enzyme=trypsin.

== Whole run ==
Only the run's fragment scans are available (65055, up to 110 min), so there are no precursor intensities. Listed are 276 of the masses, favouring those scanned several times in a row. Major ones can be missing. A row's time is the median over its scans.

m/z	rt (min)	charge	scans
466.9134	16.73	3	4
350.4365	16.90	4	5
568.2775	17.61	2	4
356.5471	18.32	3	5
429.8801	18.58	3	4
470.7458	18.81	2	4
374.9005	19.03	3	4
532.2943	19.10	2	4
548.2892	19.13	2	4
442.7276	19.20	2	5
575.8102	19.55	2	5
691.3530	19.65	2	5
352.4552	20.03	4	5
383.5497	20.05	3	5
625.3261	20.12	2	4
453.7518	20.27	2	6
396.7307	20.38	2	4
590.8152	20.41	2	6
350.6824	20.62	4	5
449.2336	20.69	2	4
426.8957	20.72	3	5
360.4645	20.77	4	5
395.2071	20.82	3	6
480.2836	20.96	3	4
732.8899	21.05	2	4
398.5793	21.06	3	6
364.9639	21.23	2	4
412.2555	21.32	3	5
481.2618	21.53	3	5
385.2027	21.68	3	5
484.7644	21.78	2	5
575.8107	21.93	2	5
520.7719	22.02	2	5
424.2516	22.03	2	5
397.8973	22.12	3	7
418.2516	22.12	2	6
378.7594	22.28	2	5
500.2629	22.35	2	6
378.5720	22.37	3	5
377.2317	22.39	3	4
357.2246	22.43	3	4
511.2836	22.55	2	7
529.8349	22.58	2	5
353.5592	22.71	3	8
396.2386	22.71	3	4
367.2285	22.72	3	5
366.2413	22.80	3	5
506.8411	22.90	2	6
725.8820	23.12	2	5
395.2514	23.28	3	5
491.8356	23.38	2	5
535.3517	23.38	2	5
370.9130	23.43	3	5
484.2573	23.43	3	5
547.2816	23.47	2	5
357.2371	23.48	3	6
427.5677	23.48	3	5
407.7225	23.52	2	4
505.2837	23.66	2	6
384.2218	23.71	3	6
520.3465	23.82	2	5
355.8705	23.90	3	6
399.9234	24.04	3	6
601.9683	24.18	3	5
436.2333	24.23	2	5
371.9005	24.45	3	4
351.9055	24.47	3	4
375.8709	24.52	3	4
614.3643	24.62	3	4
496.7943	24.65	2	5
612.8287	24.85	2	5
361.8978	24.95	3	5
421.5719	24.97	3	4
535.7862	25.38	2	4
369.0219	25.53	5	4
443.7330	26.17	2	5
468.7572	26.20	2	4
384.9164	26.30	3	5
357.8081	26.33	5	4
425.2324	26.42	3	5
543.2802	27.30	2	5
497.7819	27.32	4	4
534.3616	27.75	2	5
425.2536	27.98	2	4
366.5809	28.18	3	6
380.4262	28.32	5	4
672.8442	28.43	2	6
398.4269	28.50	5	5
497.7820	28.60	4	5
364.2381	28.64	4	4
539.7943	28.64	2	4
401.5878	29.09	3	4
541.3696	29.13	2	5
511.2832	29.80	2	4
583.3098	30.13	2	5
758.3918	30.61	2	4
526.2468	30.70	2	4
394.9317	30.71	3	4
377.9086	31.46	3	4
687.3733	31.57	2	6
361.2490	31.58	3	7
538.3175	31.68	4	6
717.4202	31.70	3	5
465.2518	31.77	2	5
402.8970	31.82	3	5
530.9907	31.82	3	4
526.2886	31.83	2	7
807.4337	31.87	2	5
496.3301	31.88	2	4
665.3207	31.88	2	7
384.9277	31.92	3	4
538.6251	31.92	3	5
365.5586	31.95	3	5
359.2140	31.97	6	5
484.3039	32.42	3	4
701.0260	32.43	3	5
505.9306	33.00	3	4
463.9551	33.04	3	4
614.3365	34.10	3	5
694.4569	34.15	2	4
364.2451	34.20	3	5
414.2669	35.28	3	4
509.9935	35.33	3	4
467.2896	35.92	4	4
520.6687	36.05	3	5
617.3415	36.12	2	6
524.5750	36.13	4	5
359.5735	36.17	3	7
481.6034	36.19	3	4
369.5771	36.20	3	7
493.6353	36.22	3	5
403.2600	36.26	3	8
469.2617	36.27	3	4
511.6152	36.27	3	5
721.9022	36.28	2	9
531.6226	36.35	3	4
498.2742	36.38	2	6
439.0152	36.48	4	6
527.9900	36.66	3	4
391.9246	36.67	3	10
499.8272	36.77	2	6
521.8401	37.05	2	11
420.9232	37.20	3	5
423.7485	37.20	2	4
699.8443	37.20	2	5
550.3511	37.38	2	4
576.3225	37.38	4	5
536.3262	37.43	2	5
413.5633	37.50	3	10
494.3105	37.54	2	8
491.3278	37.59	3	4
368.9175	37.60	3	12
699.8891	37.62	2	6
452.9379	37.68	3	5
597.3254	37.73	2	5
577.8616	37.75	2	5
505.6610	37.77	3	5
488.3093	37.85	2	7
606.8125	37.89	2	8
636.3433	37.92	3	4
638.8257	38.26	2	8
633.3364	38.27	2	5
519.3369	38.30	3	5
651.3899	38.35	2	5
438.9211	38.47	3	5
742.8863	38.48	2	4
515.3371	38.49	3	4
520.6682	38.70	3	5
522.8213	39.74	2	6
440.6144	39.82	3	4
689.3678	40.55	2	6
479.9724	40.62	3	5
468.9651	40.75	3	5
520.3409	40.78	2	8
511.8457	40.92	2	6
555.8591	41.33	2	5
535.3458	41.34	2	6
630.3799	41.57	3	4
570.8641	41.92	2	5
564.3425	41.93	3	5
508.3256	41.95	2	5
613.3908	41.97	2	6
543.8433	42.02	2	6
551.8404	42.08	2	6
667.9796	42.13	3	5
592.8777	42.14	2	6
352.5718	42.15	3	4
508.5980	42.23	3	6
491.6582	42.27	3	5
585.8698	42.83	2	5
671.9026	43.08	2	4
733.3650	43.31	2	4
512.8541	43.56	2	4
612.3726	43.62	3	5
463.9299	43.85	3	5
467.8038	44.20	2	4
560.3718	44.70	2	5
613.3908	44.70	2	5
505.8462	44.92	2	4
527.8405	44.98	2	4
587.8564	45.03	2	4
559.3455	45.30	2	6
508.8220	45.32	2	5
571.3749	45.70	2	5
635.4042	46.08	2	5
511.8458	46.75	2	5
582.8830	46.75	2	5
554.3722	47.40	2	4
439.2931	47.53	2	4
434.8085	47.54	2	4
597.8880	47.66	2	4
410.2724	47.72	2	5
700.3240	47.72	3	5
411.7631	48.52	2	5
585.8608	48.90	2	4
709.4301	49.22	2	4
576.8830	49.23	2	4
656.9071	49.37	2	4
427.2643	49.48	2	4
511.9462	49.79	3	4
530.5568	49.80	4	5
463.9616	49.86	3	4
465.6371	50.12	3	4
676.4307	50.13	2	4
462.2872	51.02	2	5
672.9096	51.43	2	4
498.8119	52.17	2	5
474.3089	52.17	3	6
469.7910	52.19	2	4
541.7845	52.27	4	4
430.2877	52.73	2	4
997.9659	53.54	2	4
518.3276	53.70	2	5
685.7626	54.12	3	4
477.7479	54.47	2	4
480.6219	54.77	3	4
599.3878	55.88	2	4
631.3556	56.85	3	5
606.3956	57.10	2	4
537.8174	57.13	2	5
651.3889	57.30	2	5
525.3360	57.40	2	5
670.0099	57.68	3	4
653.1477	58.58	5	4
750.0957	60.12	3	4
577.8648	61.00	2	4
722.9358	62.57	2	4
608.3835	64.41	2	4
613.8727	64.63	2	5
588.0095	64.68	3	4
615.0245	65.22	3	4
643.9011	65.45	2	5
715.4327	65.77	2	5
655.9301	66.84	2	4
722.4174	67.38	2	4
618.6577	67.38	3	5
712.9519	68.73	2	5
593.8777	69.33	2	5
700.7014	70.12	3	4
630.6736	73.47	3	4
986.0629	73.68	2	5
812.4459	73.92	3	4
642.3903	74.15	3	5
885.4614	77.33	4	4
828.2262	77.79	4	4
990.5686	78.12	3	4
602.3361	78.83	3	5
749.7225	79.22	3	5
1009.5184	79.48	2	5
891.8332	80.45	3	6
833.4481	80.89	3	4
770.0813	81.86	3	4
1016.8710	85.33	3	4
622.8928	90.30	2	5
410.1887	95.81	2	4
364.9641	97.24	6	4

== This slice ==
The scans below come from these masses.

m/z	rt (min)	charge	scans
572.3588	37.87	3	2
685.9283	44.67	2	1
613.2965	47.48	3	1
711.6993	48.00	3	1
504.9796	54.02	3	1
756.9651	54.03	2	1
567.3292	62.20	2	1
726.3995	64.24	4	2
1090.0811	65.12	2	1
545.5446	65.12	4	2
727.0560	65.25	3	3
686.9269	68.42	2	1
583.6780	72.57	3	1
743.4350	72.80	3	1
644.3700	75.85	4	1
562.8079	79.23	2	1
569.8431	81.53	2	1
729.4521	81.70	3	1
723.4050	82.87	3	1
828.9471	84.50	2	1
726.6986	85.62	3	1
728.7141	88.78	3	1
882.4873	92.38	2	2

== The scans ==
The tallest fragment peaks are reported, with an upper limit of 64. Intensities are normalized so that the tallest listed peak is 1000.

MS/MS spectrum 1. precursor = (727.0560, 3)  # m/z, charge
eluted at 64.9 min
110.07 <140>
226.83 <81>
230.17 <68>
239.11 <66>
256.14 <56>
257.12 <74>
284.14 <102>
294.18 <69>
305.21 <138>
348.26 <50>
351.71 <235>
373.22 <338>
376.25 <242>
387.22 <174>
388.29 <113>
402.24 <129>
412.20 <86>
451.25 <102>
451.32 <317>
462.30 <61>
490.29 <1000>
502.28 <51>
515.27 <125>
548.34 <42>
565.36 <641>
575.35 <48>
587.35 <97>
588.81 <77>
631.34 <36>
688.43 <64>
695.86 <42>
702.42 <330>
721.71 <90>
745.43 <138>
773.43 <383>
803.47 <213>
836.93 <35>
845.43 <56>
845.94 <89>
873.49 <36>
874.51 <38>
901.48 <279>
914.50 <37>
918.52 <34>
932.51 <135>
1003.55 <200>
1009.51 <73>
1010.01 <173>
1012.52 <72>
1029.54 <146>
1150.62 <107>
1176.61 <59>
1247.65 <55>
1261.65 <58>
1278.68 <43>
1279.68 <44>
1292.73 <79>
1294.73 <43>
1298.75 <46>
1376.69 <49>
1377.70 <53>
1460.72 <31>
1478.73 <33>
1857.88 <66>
What it could be: {"[TMTpro]-ANPWQQFAETHNK[TMTpro]": "confident, 99%"}
Fragment annotation: 110.07 immonium H, 239.11 int TH, 256.14 int PW-CO, 257.12 int QQ, 284.14 int PW, 305.21 cleaved tag, 348.26 a1, 351.71 y3++, 376.25 b1, 402.24 y4++, 412.20 int PWQ, 451.32 y1, 462.30 a2, 490.29 b2, 502.28 y6++, 548.34 y2-NH3, 565.36 y2, 587.35 b3, 702.42 y3, 745.43 a4, 773.43 b4, 803.47 y4, 836.93 y11-NH3++, 845.43 y11++, 845.94 y11++ isotope, 873.49 a5, 901.48 b5, 914.50 y5-H2O, 932.51 y5, 1003.55 y6, 1012.52 b6-NH3, 1029.54 b6, 1150.62 y7, 1176.61 b7, 1247.65 b8, 1261.65 y8-NH3, 1278.68 y8, 1279.68 y8 isotope, 1376.69 b9, 1377.70 b9 isotope, 1460.72 b10-NH3

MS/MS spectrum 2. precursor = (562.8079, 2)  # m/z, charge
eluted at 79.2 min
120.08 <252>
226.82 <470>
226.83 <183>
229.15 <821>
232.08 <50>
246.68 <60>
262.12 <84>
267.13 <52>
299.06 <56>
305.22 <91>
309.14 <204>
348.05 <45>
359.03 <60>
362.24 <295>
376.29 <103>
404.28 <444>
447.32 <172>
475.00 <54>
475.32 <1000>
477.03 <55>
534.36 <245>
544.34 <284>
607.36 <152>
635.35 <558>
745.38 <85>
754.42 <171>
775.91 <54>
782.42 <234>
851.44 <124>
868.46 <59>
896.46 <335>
What it could be: {"[TMTpro]-VAC[Carbamidomethyl]FNPL": "tentative, 55%", "another sequence or form": "tentative, 45%"}
Fragment annotation: 120.08 immonium F, 229.15 y2, 232.08 int AC[Carbamidomethyl], 262.12 int FN, 305.22 cleaved tag, 376.29 a1, 404.28 b1, 447.32 a2, 475.32 b2, 607.36 a3, 635.35 b3, 754.42 a4, 782.42 b4, 868.46 a5, 896.46 b5

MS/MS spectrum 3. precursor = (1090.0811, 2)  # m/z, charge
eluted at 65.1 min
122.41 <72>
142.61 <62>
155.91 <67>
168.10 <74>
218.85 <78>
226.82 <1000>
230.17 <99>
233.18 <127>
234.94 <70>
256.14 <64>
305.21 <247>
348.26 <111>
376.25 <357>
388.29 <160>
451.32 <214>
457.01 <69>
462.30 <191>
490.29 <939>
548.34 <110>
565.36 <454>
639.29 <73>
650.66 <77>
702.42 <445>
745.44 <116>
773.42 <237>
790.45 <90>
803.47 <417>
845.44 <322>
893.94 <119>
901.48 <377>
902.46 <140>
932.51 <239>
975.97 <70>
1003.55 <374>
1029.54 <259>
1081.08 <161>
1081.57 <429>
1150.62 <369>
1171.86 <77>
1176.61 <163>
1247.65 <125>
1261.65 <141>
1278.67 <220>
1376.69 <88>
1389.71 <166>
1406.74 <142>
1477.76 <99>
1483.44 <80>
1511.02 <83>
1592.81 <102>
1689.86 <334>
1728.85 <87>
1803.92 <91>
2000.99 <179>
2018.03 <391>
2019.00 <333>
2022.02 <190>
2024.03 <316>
Same neutral mass as scan 1, in a different charge state and at about the same time. The peaks in common include scan 1's y2, y3, y4, y5, y6, y7, y8 and y11++.
What it could be: {"[TMTpro]-ANPWQQFAETHNK[TMTpro]": "confident, 99%"}
Fragment annotation: 305.21 cleaved tag, 348.26 a1, 376.25 b1, 451.32 y1, 462.30 a2, 490.29 b2, 548.34 y2-NH3, 565.36 y2, 702.42 y3, 745.44 a4, 773.42 b4, 803.47 y4, 845.44 y11++, 893.94 y12-NH3++, 901.48 b5, 902.46 y12++, 932.51 y5, 1003.55 y6, 1029.54 b6, 1081.08 precursor-H2O++, 1081.57 precursor-NH3++, 1150.62 y7, 1176.61 b7, 1247.65 b8, 1261.65 y8-NH3, 1278.67 y8, 1376.69 b9, 1389.71 y9-NH3, 1406.74 y9, 1477.76 b10, 1592.81 y10, 1689.86 y11, 1728.85 b12, 1803.92 y12

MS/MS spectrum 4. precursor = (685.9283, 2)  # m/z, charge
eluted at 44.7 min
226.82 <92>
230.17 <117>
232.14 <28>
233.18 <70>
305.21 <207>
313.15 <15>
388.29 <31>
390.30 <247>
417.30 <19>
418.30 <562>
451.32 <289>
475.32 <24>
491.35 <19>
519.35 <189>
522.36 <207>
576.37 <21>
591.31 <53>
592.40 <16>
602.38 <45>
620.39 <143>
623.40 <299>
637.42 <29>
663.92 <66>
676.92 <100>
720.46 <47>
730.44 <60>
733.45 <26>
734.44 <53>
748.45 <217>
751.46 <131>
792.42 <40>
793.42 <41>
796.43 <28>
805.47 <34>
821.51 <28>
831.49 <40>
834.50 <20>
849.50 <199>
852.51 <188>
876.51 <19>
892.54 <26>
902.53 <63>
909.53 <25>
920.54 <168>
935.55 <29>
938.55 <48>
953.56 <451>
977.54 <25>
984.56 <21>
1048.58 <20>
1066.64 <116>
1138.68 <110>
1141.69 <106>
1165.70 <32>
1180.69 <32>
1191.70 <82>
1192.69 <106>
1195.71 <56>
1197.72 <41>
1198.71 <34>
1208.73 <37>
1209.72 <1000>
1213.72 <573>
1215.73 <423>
What it could be: {"[TMTpro]-ITTQTAK[TMTpro]": "confident, 99%"}
Fragment annotation: 305.21 cleaved tag, 390.30 a1, 418.30 b1, 451.32 y1, 491.35 a2, 519.35 b2, 522.36 y2, 592.40 a3, 602.38 b3-H2O, 620.39 b3, 623.40 y3, 676.92 precursor-H2O++, 720.46 a4, 730.44 b4-H2O, 733.45 y4-H2O, 734.44 y4-NH3, 748.45 b4, 751.46 y4, 821.51 a5, 831.49 b5-H2O, 834.50 y5-H2O, 849.50 b5, 852.51 y5, 892.54 a6, 902.53 b6-H2O, 920.54 b6, 935.55 y6-H2O, 953.56 y6

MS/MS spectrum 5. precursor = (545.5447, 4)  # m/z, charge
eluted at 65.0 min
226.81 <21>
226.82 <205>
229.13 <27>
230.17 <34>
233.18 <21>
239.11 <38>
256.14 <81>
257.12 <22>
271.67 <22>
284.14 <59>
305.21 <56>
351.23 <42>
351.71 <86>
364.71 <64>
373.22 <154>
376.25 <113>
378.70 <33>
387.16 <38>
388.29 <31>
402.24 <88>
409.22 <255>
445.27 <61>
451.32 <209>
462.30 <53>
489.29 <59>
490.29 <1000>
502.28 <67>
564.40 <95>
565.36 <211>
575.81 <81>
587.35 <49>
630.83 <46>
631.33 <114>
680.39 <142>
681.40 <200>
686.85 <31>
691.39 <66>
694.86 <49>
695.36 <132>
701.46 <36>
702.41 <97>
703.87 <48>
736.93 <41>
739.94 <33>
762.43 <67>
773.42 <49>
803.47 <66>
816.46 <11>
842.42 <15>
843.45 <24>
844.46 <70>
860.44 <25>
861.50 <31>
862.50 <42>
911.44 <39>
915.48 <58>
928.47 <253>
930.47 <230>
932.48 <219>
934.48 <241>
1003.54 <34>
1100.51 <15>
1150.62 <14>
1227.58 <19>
Same neutral mass as scan 3, in a different charge state and at about the same time. Recurring here: that scan's b2, b4, y1, y2, y3, y4, y6 and y7.
What it could be: {"[TMTpro]-ANPWQQFAETHNK[TMTpro]": "confident, 99%"}
Fragment annotation: 229.13 int QQ-CO, 239.11 int TH, 256.14 int PW-CO, 257.12 int QQ, 284.14 int PW, 305.21 cleaved tag, 351.71 y3++, 376.25 b1, 402.24 y4++, 451.32 y1, 462.30 a2, 490.29 b2, 502.28 y6++, 565.36 y2, 575.81 y7++, 587.35 b3, 630.83 y8-H2O++, 631.33 y8-NH3++, 694.86 y9-H2O++, 695.36 y9-NH3++, 702.41 y3, 703.87 y9++, 773.42 b4, 803.47 y4, 915.48 y5-NH3, 1003.54 y6, 1150.62 y7

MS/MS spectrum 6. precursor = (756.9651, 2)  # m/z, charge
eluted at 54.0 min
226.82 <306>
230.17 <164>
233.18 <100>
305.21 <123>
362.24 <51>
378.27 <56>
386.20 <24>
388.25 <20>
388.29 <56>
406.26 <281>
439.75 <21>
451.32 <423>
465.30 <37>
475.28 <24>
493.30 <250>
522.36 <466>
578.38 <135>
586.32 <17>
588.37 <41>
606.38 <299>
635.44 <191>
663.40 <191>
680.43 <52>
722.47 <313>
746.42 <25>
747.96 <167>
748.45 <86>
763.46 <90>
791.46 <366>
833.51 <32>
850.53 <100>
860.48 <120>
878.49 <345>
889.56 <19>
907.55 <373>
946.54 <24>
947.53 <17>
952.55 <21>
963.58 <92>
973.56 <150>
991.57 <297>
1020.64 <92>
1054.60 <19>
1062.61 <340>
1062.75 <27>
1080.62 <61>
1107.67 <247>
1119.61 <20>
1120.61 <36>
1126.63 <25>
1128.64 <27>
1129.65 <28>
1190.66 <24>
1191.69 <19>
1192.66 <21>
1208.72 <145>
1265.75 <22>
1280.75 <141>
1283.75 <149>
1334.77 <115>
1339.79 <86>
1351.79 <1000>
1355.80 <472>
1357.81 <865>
What it could be: {"[TMTpro]-TSLGQSIAK[TMTpro]": "confident, 99%"}
Fragment annotation: 305.21 cleaved tag, 378.27 a1, 386.20 int SLGQ, 406.26 b1, 451.32 y1, 465.30 a2, 475.28 b2-H2O, 493.30 b2, 522.36 y2, 578.38 a3, 588.37 b3-H2O, 606.38 b3, 635.44 y3, 663.40 b4, 722.47 y4, 747.96 precursor-H2O++, 748.45 precursor-NH3++, 763.46 a5, 791.46 b5, 833.51 y5-NH3, 850.53 y5, 860.48 b6-H2O, 878.49 b6, 907.55 y6, 963.58 a7, 973.56 b7-H2O, 991.57 b7, 1020.64 y7, 1062.61 b8, 1107.67 y8

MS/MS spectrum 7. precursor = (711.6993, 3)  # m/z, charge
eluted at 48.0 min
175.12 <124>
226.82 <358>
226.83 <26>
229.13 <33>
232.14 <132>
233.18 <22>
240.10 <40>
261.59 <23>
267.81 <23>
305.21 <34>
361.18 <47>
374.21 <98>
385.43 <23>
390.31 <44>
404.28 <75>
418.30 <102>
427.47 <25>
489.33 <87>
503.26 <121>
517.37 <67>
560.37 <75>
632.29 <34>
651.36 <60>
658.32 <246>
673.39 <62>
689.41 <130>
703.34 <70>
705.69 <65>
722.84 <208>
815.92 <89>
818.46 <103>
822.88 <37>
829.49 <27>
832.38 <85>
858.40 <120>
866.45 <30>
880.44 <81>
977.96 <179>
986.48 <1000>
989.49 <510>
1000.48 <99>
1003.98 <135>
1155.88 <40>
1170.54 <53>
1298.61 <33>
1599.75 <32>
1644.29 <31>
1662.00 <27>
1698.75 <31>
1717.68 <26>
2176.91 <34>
What it could be: {"[TMTpro]-LAAEEQAQREAEEQAR": "confident, 99%"}
Fragment annotation: 175.12 y1, 229.13 y2-NH3, 305.21 cleaved tag, 374.21 y3, 390.31 a1, 418.30 b1, 489.33 b2, 503.26 y4, 560.37 b3, 632.29 y5, 651.36 b9++, 658.32 y11++, 689.41 b4, 703.34 y6, 705.69 precursor-H2O+++, 722.84 y12++, 815.92 b12++, 818.46 b5, 822.88 y14++, 832.38 y7, 858.40 y15++, 880.44 b13++, 1170.54 y10-NH3, 1298.61 y11-NH3, 1698.75 y15-NH3

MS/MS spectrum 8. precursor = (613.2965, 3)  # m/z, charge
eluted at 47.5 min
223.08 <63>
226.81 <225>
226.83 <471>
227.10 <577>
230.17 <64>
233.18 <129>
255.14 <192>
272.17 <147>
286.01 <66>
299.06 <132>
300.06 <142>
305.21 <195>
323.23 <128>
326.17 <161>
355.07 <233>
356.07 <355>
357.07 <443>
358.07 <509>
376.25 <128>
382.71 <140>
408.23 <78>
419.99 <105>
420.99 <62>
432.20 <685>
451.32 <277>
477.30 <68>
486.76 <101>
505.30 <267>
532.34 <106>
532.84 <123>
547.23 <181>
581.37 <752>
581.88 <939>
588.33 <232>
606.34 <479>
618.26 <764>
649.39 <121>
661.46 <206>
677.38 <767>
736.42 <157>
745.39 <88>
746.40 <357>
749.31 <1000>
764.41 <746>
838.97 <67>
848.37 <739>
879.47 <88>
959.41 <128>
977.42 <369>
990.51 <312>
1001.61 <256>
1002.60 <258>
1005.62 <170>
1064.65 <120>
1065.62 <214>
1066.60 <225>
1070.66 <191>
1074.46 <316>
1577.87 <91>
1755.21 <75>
What it could be: {"[TMTpro]-AETASPEVMADC[Carbamidomethyl]PR": "confident, 99%"}
Fragment annotation: 227.10 int PE, 255.14 y2-NH3, 272.17 y2, 305.21 cleaved tag, 326.17 int PEV, 376.25 b1, 432.20 y3, 477.30 a2, 505.30 b2, 547.23 y4, 588.33 b3-H2O, 606.34 b3, 618.26 y5, 649.39 a4, 677.38 b4, 736.42 a5, 746.40 b5-H2O, 749.31 y6, 764.41 b5, 848.37 y7, 959.41 y8-H2O, 977.42 y8, 990.51 b7, 1074.46 y9

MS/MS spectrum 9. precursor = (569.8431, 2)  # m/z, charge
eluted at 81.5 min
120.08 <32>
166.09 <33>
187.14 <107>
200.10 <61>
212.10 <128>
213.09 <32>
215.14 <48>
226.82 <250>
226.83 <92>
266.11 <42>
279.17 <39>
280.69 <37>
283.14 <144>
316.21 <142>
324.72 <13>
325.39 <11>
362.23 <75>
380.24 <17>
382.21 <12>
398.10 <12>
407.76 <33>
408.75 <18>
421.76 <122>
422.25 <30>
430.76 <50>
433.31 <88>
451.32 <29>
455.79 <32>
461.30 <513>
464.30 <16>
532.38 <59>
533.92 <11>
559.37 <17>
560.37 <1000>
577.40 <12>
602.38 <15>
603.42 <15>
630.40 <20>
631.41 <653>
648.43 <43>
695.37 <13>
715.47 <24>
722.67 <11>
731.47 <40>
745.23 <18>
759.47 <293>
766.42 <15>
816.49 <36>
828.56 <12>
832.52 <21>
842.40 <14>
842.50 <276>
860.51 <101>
What it could be: {"[TMTpro]-GVVAQTLF": "confident, 99%"}
Fragment annotation: 120.08 immonium F, 166.09 y1, 187.14 int TL-CO, 200.10 int AQ, 215.14 int TL, 279.17 y2, 362.23 b1, 433.31 a2, 461.30 b2, 532.38 a3, 560.37 b3, 631.41 b4, 731.47 a5, 759.47 b5, 832.52 a6, 842.50 b6-H2O, 860.51 b6

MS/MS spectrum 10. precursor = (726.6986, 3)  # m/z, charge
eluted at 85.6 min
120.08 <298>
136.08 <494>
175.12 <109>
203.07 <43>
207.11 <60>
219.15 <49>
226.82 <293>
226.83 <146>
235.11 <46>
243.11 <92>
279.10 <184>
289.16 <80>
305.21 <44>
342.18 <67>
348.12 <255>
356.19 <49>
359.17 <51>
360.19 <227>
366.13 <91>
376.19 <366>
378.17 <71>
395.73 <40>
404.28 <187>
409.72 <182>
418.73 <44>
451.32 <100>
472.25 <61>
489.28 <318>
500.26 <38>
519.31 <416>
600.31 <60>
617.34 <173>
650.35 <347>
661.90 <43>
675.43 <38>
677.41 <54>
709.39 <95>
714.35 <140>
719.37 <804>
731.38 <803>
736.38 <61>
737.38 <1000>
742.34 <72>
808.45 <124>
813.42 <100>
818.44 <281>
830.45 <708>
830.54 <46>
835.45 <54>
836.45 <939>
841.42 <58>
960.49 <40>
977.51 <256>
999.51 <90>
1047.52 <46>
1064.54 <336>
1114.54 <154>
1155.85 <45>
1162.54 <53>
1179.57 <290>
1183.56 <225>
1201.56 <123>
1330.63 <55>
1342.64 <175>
What it could be: {"[TMTpro]-VDMSVYDSFVNQISNR": "confident, 99%"}
Fragment annotation: 120.08 immonium F, 136.08 immonium Y, 175.12 y1, 203.07 int DS, 207.11 int SF-CO, 235.11 int SF, 243.11 int NQ, 279.10 int YD, 289.16 y2, 305.21 cleaved tag, 342.18 int VNQ, 348.12 int YDS-H2O, 356.19 int NQI, 359.17 y3-NH3, 366.13 int YDS, 376.19 y3, 378.17 int VYD, 404.28 b1, 472.25 y4-NH3, 489.28 y4, 519.31 b2, 600.31 y5-NH3, 617.34 y5, 650.35 b3, 709.39 a4, 714.35 y6-NH3, 719.37 b4-H2O, 731.38 y6, 737.38 b4, 808.45 a5, 813.42 y7-NH3, 818.44 b5-H2O, 830.45 y7, 836.45 b5, 960.49 y8-NH3, 977.51 y8, 999.51 b6, 1047.52 y9-NH3, 1064.54 y9, 1114.54 b7, 1162.54 y10-NH3, 1179.57 y10, 1183.56 b8-H2O, 1201.56 b8, 1330.63 b9-H2O, 1342.64 y11

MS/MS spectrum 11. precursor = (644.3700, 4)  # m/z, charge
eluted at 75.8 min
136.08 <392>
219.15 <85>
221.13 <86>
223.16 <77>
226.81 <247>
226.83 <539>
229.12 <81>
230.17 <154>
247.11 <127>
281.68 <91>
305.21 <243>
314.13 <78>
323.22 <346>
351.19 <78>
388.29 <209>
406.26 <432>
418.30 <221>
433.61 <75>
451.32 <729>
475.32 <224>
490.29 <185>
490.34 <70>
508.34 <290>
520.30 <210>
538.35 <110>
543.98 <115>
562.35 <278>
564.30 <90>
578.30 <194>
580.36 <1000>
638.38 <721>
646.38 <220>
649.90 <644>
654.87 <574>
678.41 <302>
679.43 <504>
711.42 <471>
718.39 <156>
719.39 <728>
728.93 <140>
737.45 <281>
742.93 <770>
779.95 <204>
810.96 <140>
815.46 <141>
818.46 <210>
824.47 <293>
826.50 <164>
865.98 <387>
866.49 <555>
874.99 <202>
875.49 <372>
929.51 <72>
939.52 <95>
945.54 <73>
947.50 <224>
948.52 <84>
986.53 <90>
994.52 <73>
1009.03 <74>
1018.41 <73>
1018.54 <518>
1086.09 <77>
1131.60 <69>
What it could be: {"[TMTpro]-LGYVEK[TMTpro]GEYTFVEK[TMTpro]": "confident, 99%"}
Fragment annotation: 136.08 immonium Y, 229.12 int VE, 281.68 y2-H2O++, 305.21 cleaved tag, 418.30 b1, 451.32 y1, 475.32 b2, 562.35 y2-H2O, 580.36 y2, 638.38 b3, 649.90 b6++, 678.41 b7++, 679.43 y3, 737.45 b4, 742.93 b8++, 815.46 b9-H2O++, 824.47 b9++, 826.50 y4, 865.98 b10-H2O++, 866.49 b5, 874.99 b10++, 875.49 b10++ isotope, 939.52 b11-H2O++, 948.52 b11++

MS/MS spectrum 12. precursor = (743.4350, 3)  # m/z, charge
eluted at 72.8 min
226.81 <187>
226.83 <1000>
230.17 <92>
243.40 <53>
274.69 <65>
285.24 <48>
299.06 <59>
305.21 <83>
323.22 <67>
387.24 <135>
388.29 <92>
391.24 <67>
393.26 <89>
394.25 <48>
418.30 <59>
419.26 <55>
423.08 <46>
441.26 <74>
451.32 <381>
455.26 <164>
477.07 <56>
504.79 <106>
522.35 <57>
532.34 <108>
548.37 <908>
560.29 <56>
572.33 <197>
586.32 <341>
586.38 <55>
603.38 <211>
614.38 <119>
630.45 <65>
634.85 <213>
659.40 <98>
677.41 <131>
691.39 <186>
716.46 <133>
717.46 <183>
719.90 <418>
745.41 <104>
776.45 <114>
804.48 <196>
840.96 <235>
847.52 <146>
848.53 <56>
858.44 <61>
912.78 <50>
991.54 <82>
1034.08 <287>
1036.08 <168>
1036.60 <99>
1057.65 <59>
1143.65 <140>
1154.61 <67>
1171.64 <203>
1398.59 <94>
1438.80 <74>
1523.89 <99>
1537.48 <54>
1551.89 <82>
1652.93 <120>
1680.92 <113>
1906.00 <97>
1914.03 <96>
What it could be: {"[TMTpro]-AFRTEVYPIGIEPK[TMTpro]": "confident, 99%"}
Fragment annotation: 274.69 y2++, 305.21 cleaved tag, 387.24 y4-NH3++, 451.32 y1, 455.26 b5++, 504.79 b6++, 548.37 y2, 586.32 b7++, 634.85 b8++, 659.40 y3-H2O, 677.41 y3, 691.39 b9++, 719.90 b10++, 776.45 b11++, 840.96 b12++, 847.52 y5, 991.54 b6-NH3, 1057.65 y7, 1143.65 a7, 1154.61 b7-NH3, 1171.64 b7, 1438.80 b10, 1523.89 a11, 1551.89 b11, 1652.93 a12, 1680.92 b12

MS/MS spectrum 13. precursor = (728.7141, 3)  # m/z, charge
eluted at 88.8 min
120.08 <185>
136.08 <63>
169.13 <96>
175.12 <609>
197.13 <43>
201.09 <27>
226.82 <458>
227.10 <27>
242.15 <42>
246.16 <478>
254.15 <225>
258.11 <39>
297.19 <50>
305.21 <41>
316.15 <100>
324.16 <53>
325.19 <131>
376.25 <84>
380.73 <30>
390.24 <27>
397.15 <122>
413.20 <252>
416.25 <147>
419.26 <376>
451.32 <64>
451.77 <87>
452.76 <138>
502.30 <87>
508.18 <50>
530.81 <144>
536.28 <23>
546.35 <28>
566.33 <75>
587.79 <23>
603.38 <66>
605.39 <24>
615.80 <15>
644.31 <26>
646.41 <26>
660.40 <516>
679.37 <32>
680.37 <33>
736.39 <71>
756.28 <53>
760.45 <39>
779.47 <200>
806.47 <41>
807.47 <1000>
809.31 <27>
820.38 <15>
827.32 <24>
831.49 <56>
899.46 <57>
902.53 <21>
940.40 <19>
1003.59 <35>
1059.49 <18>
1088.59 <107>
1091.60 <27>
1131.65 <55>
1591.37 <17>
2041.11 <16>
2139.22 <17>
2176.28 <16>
What it could be: {"[TMTpro]-ALGGGFPVGALLATEEC[Trioxidation]AR": "fairly confident, 90%"}
Fragment annotation: 120.08 immonium F, 169.13 int PV-CO, 175.12 y1, 197.13 int PV, 242.15 int GAL, 246.16 y2, 254.15 int PVG, 305.21 cleaved tag, 325.19 int PVGA, 376.25 b1, 397.15 y3, 508.18 y4-H2O, 546.35 b3, 603.38 b4, 660.40 b5, 756.28 y6, 779.47 a6, 807.47 b6, 809.31 y7-H2O, 827.32 y7, 940.40 y8, 1003.59 b8, 1131.65 b10

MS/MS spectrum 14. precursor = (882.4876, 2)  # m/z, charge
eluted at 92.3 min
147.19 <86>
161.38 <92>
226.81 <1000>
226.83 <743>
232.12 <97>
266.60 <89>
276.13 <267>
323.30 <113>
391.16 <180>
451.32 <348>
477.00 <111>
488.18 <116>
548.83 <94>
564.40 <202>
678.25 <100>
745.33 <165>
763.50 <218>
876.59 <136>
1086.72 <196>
What it could be: {"[Acetyl]-MFQDNPLLAQLK[TMTpro]": "fairly confident, 90%"}
Fragment annotation: 391.16 int FQD, 451.32 y1, 564.40 y2, 678.25 b5, 763.50 y4, 876.59 y5, 1086.72 y7

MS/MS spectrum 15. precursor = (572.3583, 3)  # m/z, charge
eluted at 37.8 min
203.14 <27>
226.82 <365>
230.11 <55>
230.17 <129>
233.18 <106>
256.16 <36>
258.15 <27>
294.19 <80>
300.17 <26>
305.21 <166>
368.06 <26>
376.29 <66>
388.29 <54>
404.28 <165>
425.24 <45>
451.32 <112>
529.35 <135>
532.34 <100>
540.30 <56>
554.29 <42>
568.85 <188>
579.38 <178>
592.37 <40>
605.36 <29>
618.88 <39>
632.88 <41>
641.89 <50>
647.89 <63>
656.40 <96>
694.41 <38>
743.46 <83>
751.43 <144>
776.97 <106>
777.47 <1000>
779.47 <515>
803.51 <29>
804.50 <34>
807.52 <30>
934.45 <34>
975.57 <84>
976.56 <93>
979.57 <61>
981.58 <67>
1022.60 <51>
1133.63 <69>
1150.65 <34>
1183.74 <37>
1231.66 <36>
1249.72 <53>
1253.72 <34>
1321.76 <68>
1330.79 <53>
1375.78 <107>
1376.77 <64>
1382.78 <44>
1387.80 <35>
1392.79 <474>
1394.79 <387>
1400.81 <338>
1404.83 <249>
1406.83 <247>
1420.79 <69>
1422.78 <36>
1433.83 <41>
What it could be: {"[TMTpro]-VQK[TMTpro]GDQK[TMTpro]": "confident, 99%"}
Fragment annotation: 305.21 cleaved tag, 376.29 a1, 404.28 b1, 451.32 y1, 532.34 b2, 568.85 b5++, 579.38 y2, 592.37 y5++, 632.88 b6++, 647.89 y6-NH3++, 656.40 y6++, 694.41 y3, 751.43 y4, 1183.74 y5

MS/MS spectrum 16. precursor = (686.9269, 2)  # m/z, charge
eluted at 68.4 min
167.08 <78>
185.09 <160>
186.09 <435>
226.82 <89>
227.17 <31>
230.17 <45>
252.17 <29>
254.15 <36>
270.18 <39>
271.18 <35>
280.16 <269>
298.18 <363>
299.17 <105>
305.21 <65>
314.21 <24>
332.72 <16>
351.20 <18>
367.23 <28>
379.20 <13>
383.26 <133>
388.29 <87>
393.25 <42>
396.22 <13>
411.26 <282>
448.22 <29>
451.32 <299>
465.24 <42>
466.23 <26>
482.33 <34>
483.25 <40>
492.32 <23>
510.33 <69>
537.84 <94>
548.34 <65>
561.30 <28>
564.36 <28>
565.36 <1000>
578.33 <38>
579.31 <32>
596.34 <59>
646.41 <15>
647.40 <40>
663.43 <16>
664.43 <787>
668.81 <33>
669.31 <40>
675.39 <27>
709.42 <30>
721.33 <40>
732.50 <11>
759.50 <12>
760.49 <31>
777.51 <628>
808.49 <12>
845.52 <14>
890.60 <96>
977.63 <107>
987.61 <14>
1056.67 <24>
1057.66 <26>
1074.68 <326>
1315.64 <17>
What it could be: {"ANIPSILVNK[TMTpro]": "leaning, 70%", "ANIPSIIVNK[TMTpro]": "doubtful, 25%"}
I/L variants: identical fragment masses.
Fragment annotation (best match): 167.08 int PS-H2O, 185.09 int PS, 186.09 b2, 227.17 int IL, 271.18 a3, 280.16 int IPS-H2O, 298.18 int IPS, 299.17 b3, 305.21 cleaved tag, 314.21 int SIL, 379.20 b4-NH3, 396.22 b4, 411.26 int IPSI, 451.32 y1, 465.24 b5-H2O, 466.23 b5-NH3, 483.25 b5, 510.33 int PSILV, 537.84 y7++, 548.34 y2-NH3, 565.36 y2, 578.33 b6-H2O, 579.31 b6-NH3, 596.34 b6, 647.40 y3-NH3, 664.43 y3, 709.42 b7, 759.50 y4-H2O, 760.49 y4-NH3, 777.51 y4, 808.49 b8, 890.60 y5, 977.63 y6, 1056.67 y7-H2O, 1057.66 y7-NH3, 1074.68 y7

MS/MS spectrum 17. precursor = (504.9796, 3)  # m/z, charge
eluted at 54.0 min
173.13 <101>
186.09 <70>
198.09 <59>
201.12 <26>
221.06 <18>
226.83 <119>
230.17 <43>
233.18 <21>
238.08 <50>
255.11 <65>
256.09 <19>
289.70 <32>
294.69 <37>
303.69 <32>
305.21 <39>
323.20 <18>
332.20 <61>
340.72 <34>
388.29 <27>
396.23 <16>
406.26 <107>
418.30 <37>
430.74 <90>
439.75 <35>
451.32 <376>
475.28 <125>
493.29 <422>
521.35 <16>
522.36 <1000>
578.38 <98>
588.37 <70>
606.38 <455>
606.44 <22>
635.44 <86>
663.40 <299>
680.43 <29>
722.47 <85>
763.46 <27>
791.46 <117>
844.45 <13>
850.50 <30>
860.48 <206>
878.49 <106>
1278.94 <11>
The same neutral mass as scan 6, at another charge and at about the same time. The peaks in common include scan 6's b3, b4, b5, b6, y1, y2, y3 and y4.
What it could be: {"[TMTpro]-TSLGQSIAK[TMTpro]": "confident, 99%"}
Fragment annotation: 173.13 int SL-CO, 186.09 int GQ, 201.12 int SL, 305.21 cleaved tag, 406.26 b1, 451.32 y1, 475.28 b2-H2O, 493.29 b2, 522.36 y2, 578.38 a3, 588.37 b3-H2O, 606.38 b3, 635.44 y3, 663.40 b4, 722.47 y4, 763.46 a5, 791.46 b5, 850.50 a6, 860.48 b6-H2O, 878.49 b6

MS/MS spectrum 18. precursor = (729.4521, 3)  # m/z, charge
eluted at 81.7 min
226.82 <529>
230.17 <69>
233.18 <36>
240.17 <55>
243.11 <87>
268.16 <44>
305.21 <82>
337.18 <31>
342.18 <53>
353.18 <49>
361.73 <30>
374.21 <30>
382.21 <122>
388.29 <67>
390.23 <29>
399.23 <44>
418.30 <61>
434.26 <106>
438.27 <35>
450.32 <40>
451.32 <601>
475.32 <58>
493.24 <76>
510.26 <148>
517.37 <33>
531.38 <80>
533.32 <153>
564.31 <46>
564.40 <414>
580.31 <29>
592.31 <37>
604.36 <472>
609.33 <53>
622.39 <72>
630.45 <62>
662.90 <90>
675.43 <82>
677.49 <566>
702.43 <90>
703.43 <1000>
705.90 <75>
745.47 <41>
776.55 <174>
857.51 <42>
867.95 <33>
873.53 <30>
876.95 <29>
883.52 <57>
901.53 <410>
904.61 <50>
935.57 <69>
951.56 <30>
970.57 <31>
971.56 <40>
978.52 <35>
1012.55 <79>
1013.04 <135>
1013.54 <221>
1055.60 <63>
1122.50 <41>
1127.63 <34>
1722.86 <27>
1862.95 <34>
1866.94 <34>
What it could be: {"[TMTpro]-EVAVPTPGINQVLIK[TMTpro]": "confident, 99%"}
Fragment annotation: 243.11 int NQ, 268.16 int AVP, 305.21 cleaved tag, 342.18 int NQV, 353.18 int PTPG, 382.21 int PGIN, 434.26 b1, 451.32 y1, 510.26 int PGINQ, 533.32 b2, 564.40 y2, 580.31 int PTPGIN, 604.36 b3, 609.33 int PGINQV, 675.43 a4, 677.49 y3, 703.43 b4, 776.55 y4, 873.53 a6, 883.52 b6-H2O, 901.53 b6, 904.61 y5, 1055.60 b8

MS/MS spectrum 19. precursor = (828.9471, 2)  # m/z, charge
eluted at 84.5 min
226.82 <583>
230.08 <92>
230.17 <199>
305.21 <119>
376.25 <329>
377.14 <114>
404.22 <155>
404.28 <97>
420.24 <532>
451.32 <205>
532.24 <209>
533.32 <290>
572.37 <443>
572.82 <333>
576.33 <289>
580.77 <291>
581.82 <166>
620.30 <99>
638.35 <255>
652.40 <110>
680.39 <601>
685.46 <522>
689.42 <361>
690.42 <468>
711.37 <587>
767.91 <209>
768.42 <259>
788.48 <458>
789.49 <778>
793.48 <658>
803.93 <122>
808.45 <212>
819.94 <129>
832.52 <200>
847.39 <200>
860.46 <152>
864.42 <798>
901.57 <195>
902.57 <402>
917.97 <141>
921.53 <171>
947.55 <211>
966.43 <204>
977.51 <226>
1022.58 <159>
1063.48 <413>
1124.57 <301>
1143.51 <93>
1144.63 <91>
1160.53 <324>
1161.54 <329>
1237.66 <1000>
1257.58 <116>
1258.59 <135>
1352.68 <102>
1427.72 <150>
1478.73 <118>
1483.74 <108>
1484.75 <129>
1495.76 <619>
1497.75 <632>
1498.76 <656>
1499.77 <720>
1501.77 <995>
What it could be: {"[TMTpro]-DLFLPFSEQTR": "confident, 99%"}
Fragment annotation: 305.21 cleaved tag, 404.22 y3, 420.24 b1, 533.32 b2, 620.30 y5, 652.40 a3, 680.39 b3, 793.48 b4, 819.94 precursor-H2O++, 847.39 y7-NH3, 864.42 y7, 977.51 y8, 1124.57 y9, 1237.66 y10

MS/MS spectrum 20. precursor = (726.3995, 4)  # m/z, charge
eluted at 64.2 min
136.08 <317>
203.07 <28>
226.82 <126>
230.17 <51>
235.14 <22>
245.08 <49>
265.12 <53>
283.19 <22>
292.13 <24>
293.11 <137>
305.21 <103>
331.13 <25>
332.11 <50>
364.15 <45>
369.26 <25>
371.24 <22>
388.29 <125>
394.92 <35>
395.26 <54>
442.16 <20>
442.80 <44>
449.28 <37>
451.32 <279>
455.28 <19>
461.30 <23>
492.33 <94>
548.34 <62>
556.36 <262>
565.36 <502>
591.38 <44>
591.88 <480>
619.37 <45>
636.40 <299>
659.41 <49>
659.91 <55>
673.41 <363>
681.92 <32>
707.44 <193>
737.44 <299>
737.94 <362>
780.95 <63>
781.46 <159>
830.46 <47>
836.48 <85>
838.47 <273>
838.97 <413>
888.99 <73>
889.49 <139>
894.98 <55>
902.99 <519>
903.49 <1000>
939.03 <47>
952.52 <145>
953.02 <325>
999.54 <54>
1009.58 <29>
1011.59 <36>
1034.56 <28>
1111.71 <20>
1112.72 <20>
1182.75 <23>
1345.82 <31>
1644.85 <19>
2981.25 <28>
What it could be: {"[TMTpro]-K[TMTpro]FVQAYQSDEVYEAANK[TMTpro]": "confident, 99%"}
Fragment annotation: 136.08 immonium Y, 203.07 int SD, 245.08 int DE, 265.12 int YE-CO, 283.19 y2++, 292.13 int YQ, 293.11 int YE, 305.21 cleaved tag, 331.13 int QSD, 332.11 int SDE, 364.15 int YEA, 369.26 b1++, 442.80 b2++, 451.32 y1, 492.33 b3++, 548.34 y2-NH3, 556.36 b4++, 565.36 y2, 591.88 b5++, 619.37 y3-NH3, 636.40 y3, 673.41 b6++, 707.44 y4, 737.44 b7++, 737.94 b7++ isotope, 780.95 b8++, 836.48 y5, 838.47 b9++, 838.97 b9++ isotope, 902.99 b10++, 903.49 b10++ isotope, 952.52 b11++, 953.02 b11++ isotope, 999.54 y6, 1111.71 b4, 1182.75 b5, 1345.82 b6

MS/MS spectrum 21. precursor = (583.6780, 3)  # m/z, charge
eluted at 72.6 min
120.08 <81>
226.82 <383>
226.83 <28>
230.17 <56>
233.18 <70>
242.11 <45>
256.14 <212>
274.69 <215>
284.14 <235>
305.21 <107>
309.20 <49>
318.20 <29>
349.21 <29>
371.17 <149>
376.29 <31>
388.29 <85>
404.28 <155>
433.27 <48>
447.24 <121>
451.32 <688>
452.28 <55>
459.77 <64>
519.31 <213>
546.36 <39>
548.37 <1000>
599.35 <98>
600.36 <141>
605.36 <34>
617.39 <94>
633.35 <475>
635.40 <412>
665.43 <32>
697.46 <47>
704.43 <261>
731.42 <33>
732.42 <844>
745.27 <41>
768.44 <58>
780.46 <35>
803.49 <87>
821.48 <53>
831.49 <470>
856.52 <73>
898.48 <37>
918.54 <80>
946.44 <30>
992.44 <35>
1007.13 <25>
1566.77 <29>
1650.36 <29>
What it could be: {"[TMTpro]-VN[Deamidated]GGVVPWSPK[TMTpro]": "confident, 99%"}
Fragment annotation: 256.14 int PW-CO, 274.69 y2++, 284.14 int PW, 305.21 cleaved tag, 309.20 y3-H2O++, 318.20 y3++, 371.17 int PWS, 376.29 a1, 404.28 b1, 451.32 y1, 459.77 y5++, 519.31 b2, 548.37 y2, 605.36 a4, 617.39 y3-H2O, 633.35 b4, 635.40 y3, 704.43 a5, 732.42 b5, 803.49 a6, 821.48 y4, 831.49 b6, 918.54 y5

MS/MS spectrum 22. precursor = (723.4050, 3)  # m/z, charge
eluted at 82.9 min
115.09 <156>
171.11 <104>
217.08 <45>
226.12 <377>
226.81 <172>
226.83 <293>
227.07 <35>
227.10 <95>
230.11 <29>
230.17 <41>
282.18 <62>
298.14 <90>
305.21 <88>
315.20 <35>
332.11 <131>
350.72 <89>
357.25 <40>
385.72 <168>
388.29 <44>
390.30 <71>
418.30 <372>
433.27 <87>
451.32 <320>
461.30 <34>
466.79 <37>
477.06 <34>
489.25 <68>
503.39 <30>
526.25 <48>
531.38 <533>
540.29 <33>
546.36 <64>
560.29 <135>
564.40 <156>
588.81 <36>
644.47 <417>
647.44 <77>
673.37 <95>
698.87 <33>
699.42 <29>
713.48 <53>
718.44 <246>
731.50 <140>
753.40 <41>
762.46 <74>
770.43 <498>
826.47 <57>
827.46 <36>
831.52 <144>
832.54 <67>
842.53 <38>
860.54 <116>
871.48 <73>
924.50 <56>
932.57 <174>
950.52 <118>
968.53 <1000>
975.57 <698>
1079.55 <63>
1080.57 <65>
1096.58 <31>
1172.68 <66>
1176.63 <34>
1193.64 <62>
What it could be: {"[TMTpro]-LILSEDPQPTPLAWQR": "confident, 99%"}
Fragment annotation: 217.08 int SE, 226.12 int PQ, 282.18 int PLA, 305.21 cleaved tag, 332.11 int SED, 385.72 y6++, 390.30 a1, 418.30 b1, 489.25 y3, 503.39 a2, 531.38 b2, 560.29 y4, 588.81 y10-NH3++, 644.47 b3, 673.37 y5, 713.48 b4-H2O, 731.50 b4, 753.40 y6-NH3, 770.43 y6, 832.54 a5, 842.53 b5-H2O, 860.54 b5, 871.48 y7, 950.52 y8-H2O, 968.53 y8, 975.57 b6, 1079.55 y9-NH3, 1080.57 y9-NH3 isotope, 1096.58 y9, 1193.64 y10

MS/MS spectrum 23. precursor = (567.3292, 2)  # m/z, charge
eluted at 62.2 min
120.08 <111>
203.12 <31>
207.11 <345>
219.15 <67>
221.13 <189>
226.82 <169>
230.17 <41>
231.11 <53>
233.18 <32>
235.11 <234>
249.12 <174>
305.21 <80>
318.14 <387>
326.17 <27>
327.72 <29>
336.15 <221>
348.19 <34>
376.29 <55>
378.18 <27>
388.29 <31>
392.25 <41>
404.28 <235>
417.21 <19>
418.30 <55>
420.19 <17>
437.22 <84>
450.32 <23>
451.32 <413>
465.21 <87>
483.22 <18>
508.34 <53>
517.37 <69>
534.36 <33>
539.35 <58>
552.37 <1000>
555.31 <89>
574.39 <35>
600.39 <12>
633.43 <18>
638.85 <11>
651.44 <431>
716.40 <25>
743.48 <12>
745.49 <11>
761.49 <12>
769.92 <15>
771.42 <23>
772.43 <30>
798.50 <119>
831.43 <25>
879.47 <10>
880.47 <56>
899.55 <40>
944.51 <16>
What it could be: {"SFTFVTK[TMTpro]": "confident, 98%"}
Fragment annotation: 120.08 immonium F, 207.11 a2, 221.13 int FT-CO, 231.11 int FT-H2O, 235.11 b2, 249.12 int FT, 305.21 cleaved tag, 318.14 b3-H2O, 336.15 b3, 348.19 int TFV, 451.32 y1, 465.21 b4-H2O, 483.22 b4, 534.36 y2-H2O, 552.37 y2, 633.43 y3-H2O, 651.44 y3, 798.50 y4, 899.55 y5

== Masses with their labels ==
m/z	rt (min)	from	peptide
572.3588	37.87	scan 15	[TMTpro]-VQK[TMTpro]GDQK[TMTpro]
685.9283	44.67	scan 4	[TMTpro]-ITTQTAK[TMTpro]
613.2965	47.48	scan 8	[TMTpro]-AETASPEVMADC[Carbamidomethyl]PR
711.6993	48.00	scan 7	[TMTpro]-LAAEEQAQREAEEQAR
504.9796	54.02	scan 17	[TMTpro]-TSLGQSIAK[TMTpro]
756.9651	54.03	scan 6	[TMTpro]-TSLGQSIAK[TMTpro]
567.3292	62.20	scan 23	SFTFVTK[TMTpro]
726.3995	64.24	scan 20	[TMTpro]-K[TMTpro]FVQAYQSDEVYEAANK[TMTpro]
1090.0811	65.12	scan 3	[TMTpro]-ANPWQQFAETHNK[TMTpro]
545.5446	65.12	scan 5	[TMTpro]-ANPWQQFAETHNK[TMTpro]
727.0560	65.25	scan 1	[TMTpro]-ANPWQQFAETHNK[TMTpro]
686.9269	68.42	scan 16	ANIPSILVNK[TMTpro] (I or L uncertain)
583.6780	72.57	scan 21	[TMTpro]-VN[Deamidated]GGVVPWSPK[TMTpro]
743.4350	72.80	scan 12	[TMTpro]-AFRTEVYPIGIEPK[TMTpro]
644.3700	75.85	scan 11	[TMTpro]-LGYVEK[TMTpro]GEYTFVEK[TMTpro]
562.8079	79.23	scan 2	[TMTpro]-VAC[Carbamidomethyl]FNPL (uncertain)
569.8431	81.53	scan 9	[TMTpro]-GVVAQTLF
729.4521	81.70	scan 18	[TMTpro]-EVAVPTPGINQVLIK[TMTpro]
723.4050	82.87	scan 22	[TMTpro]-LILSEDPQPTPLAWQR
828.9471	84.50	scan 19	[TMTpro]-DLFLPFSEQTR
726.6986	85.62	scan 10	[TMTpro]-VDMSVYDSFVNQISNR
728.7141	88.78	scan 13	[TMTpro]-ALGGGFPVGALLATEEC[Trioxidation]AR
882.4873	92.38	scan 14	[Acetyl]-MFQDNPLLAQLK[TMTpro]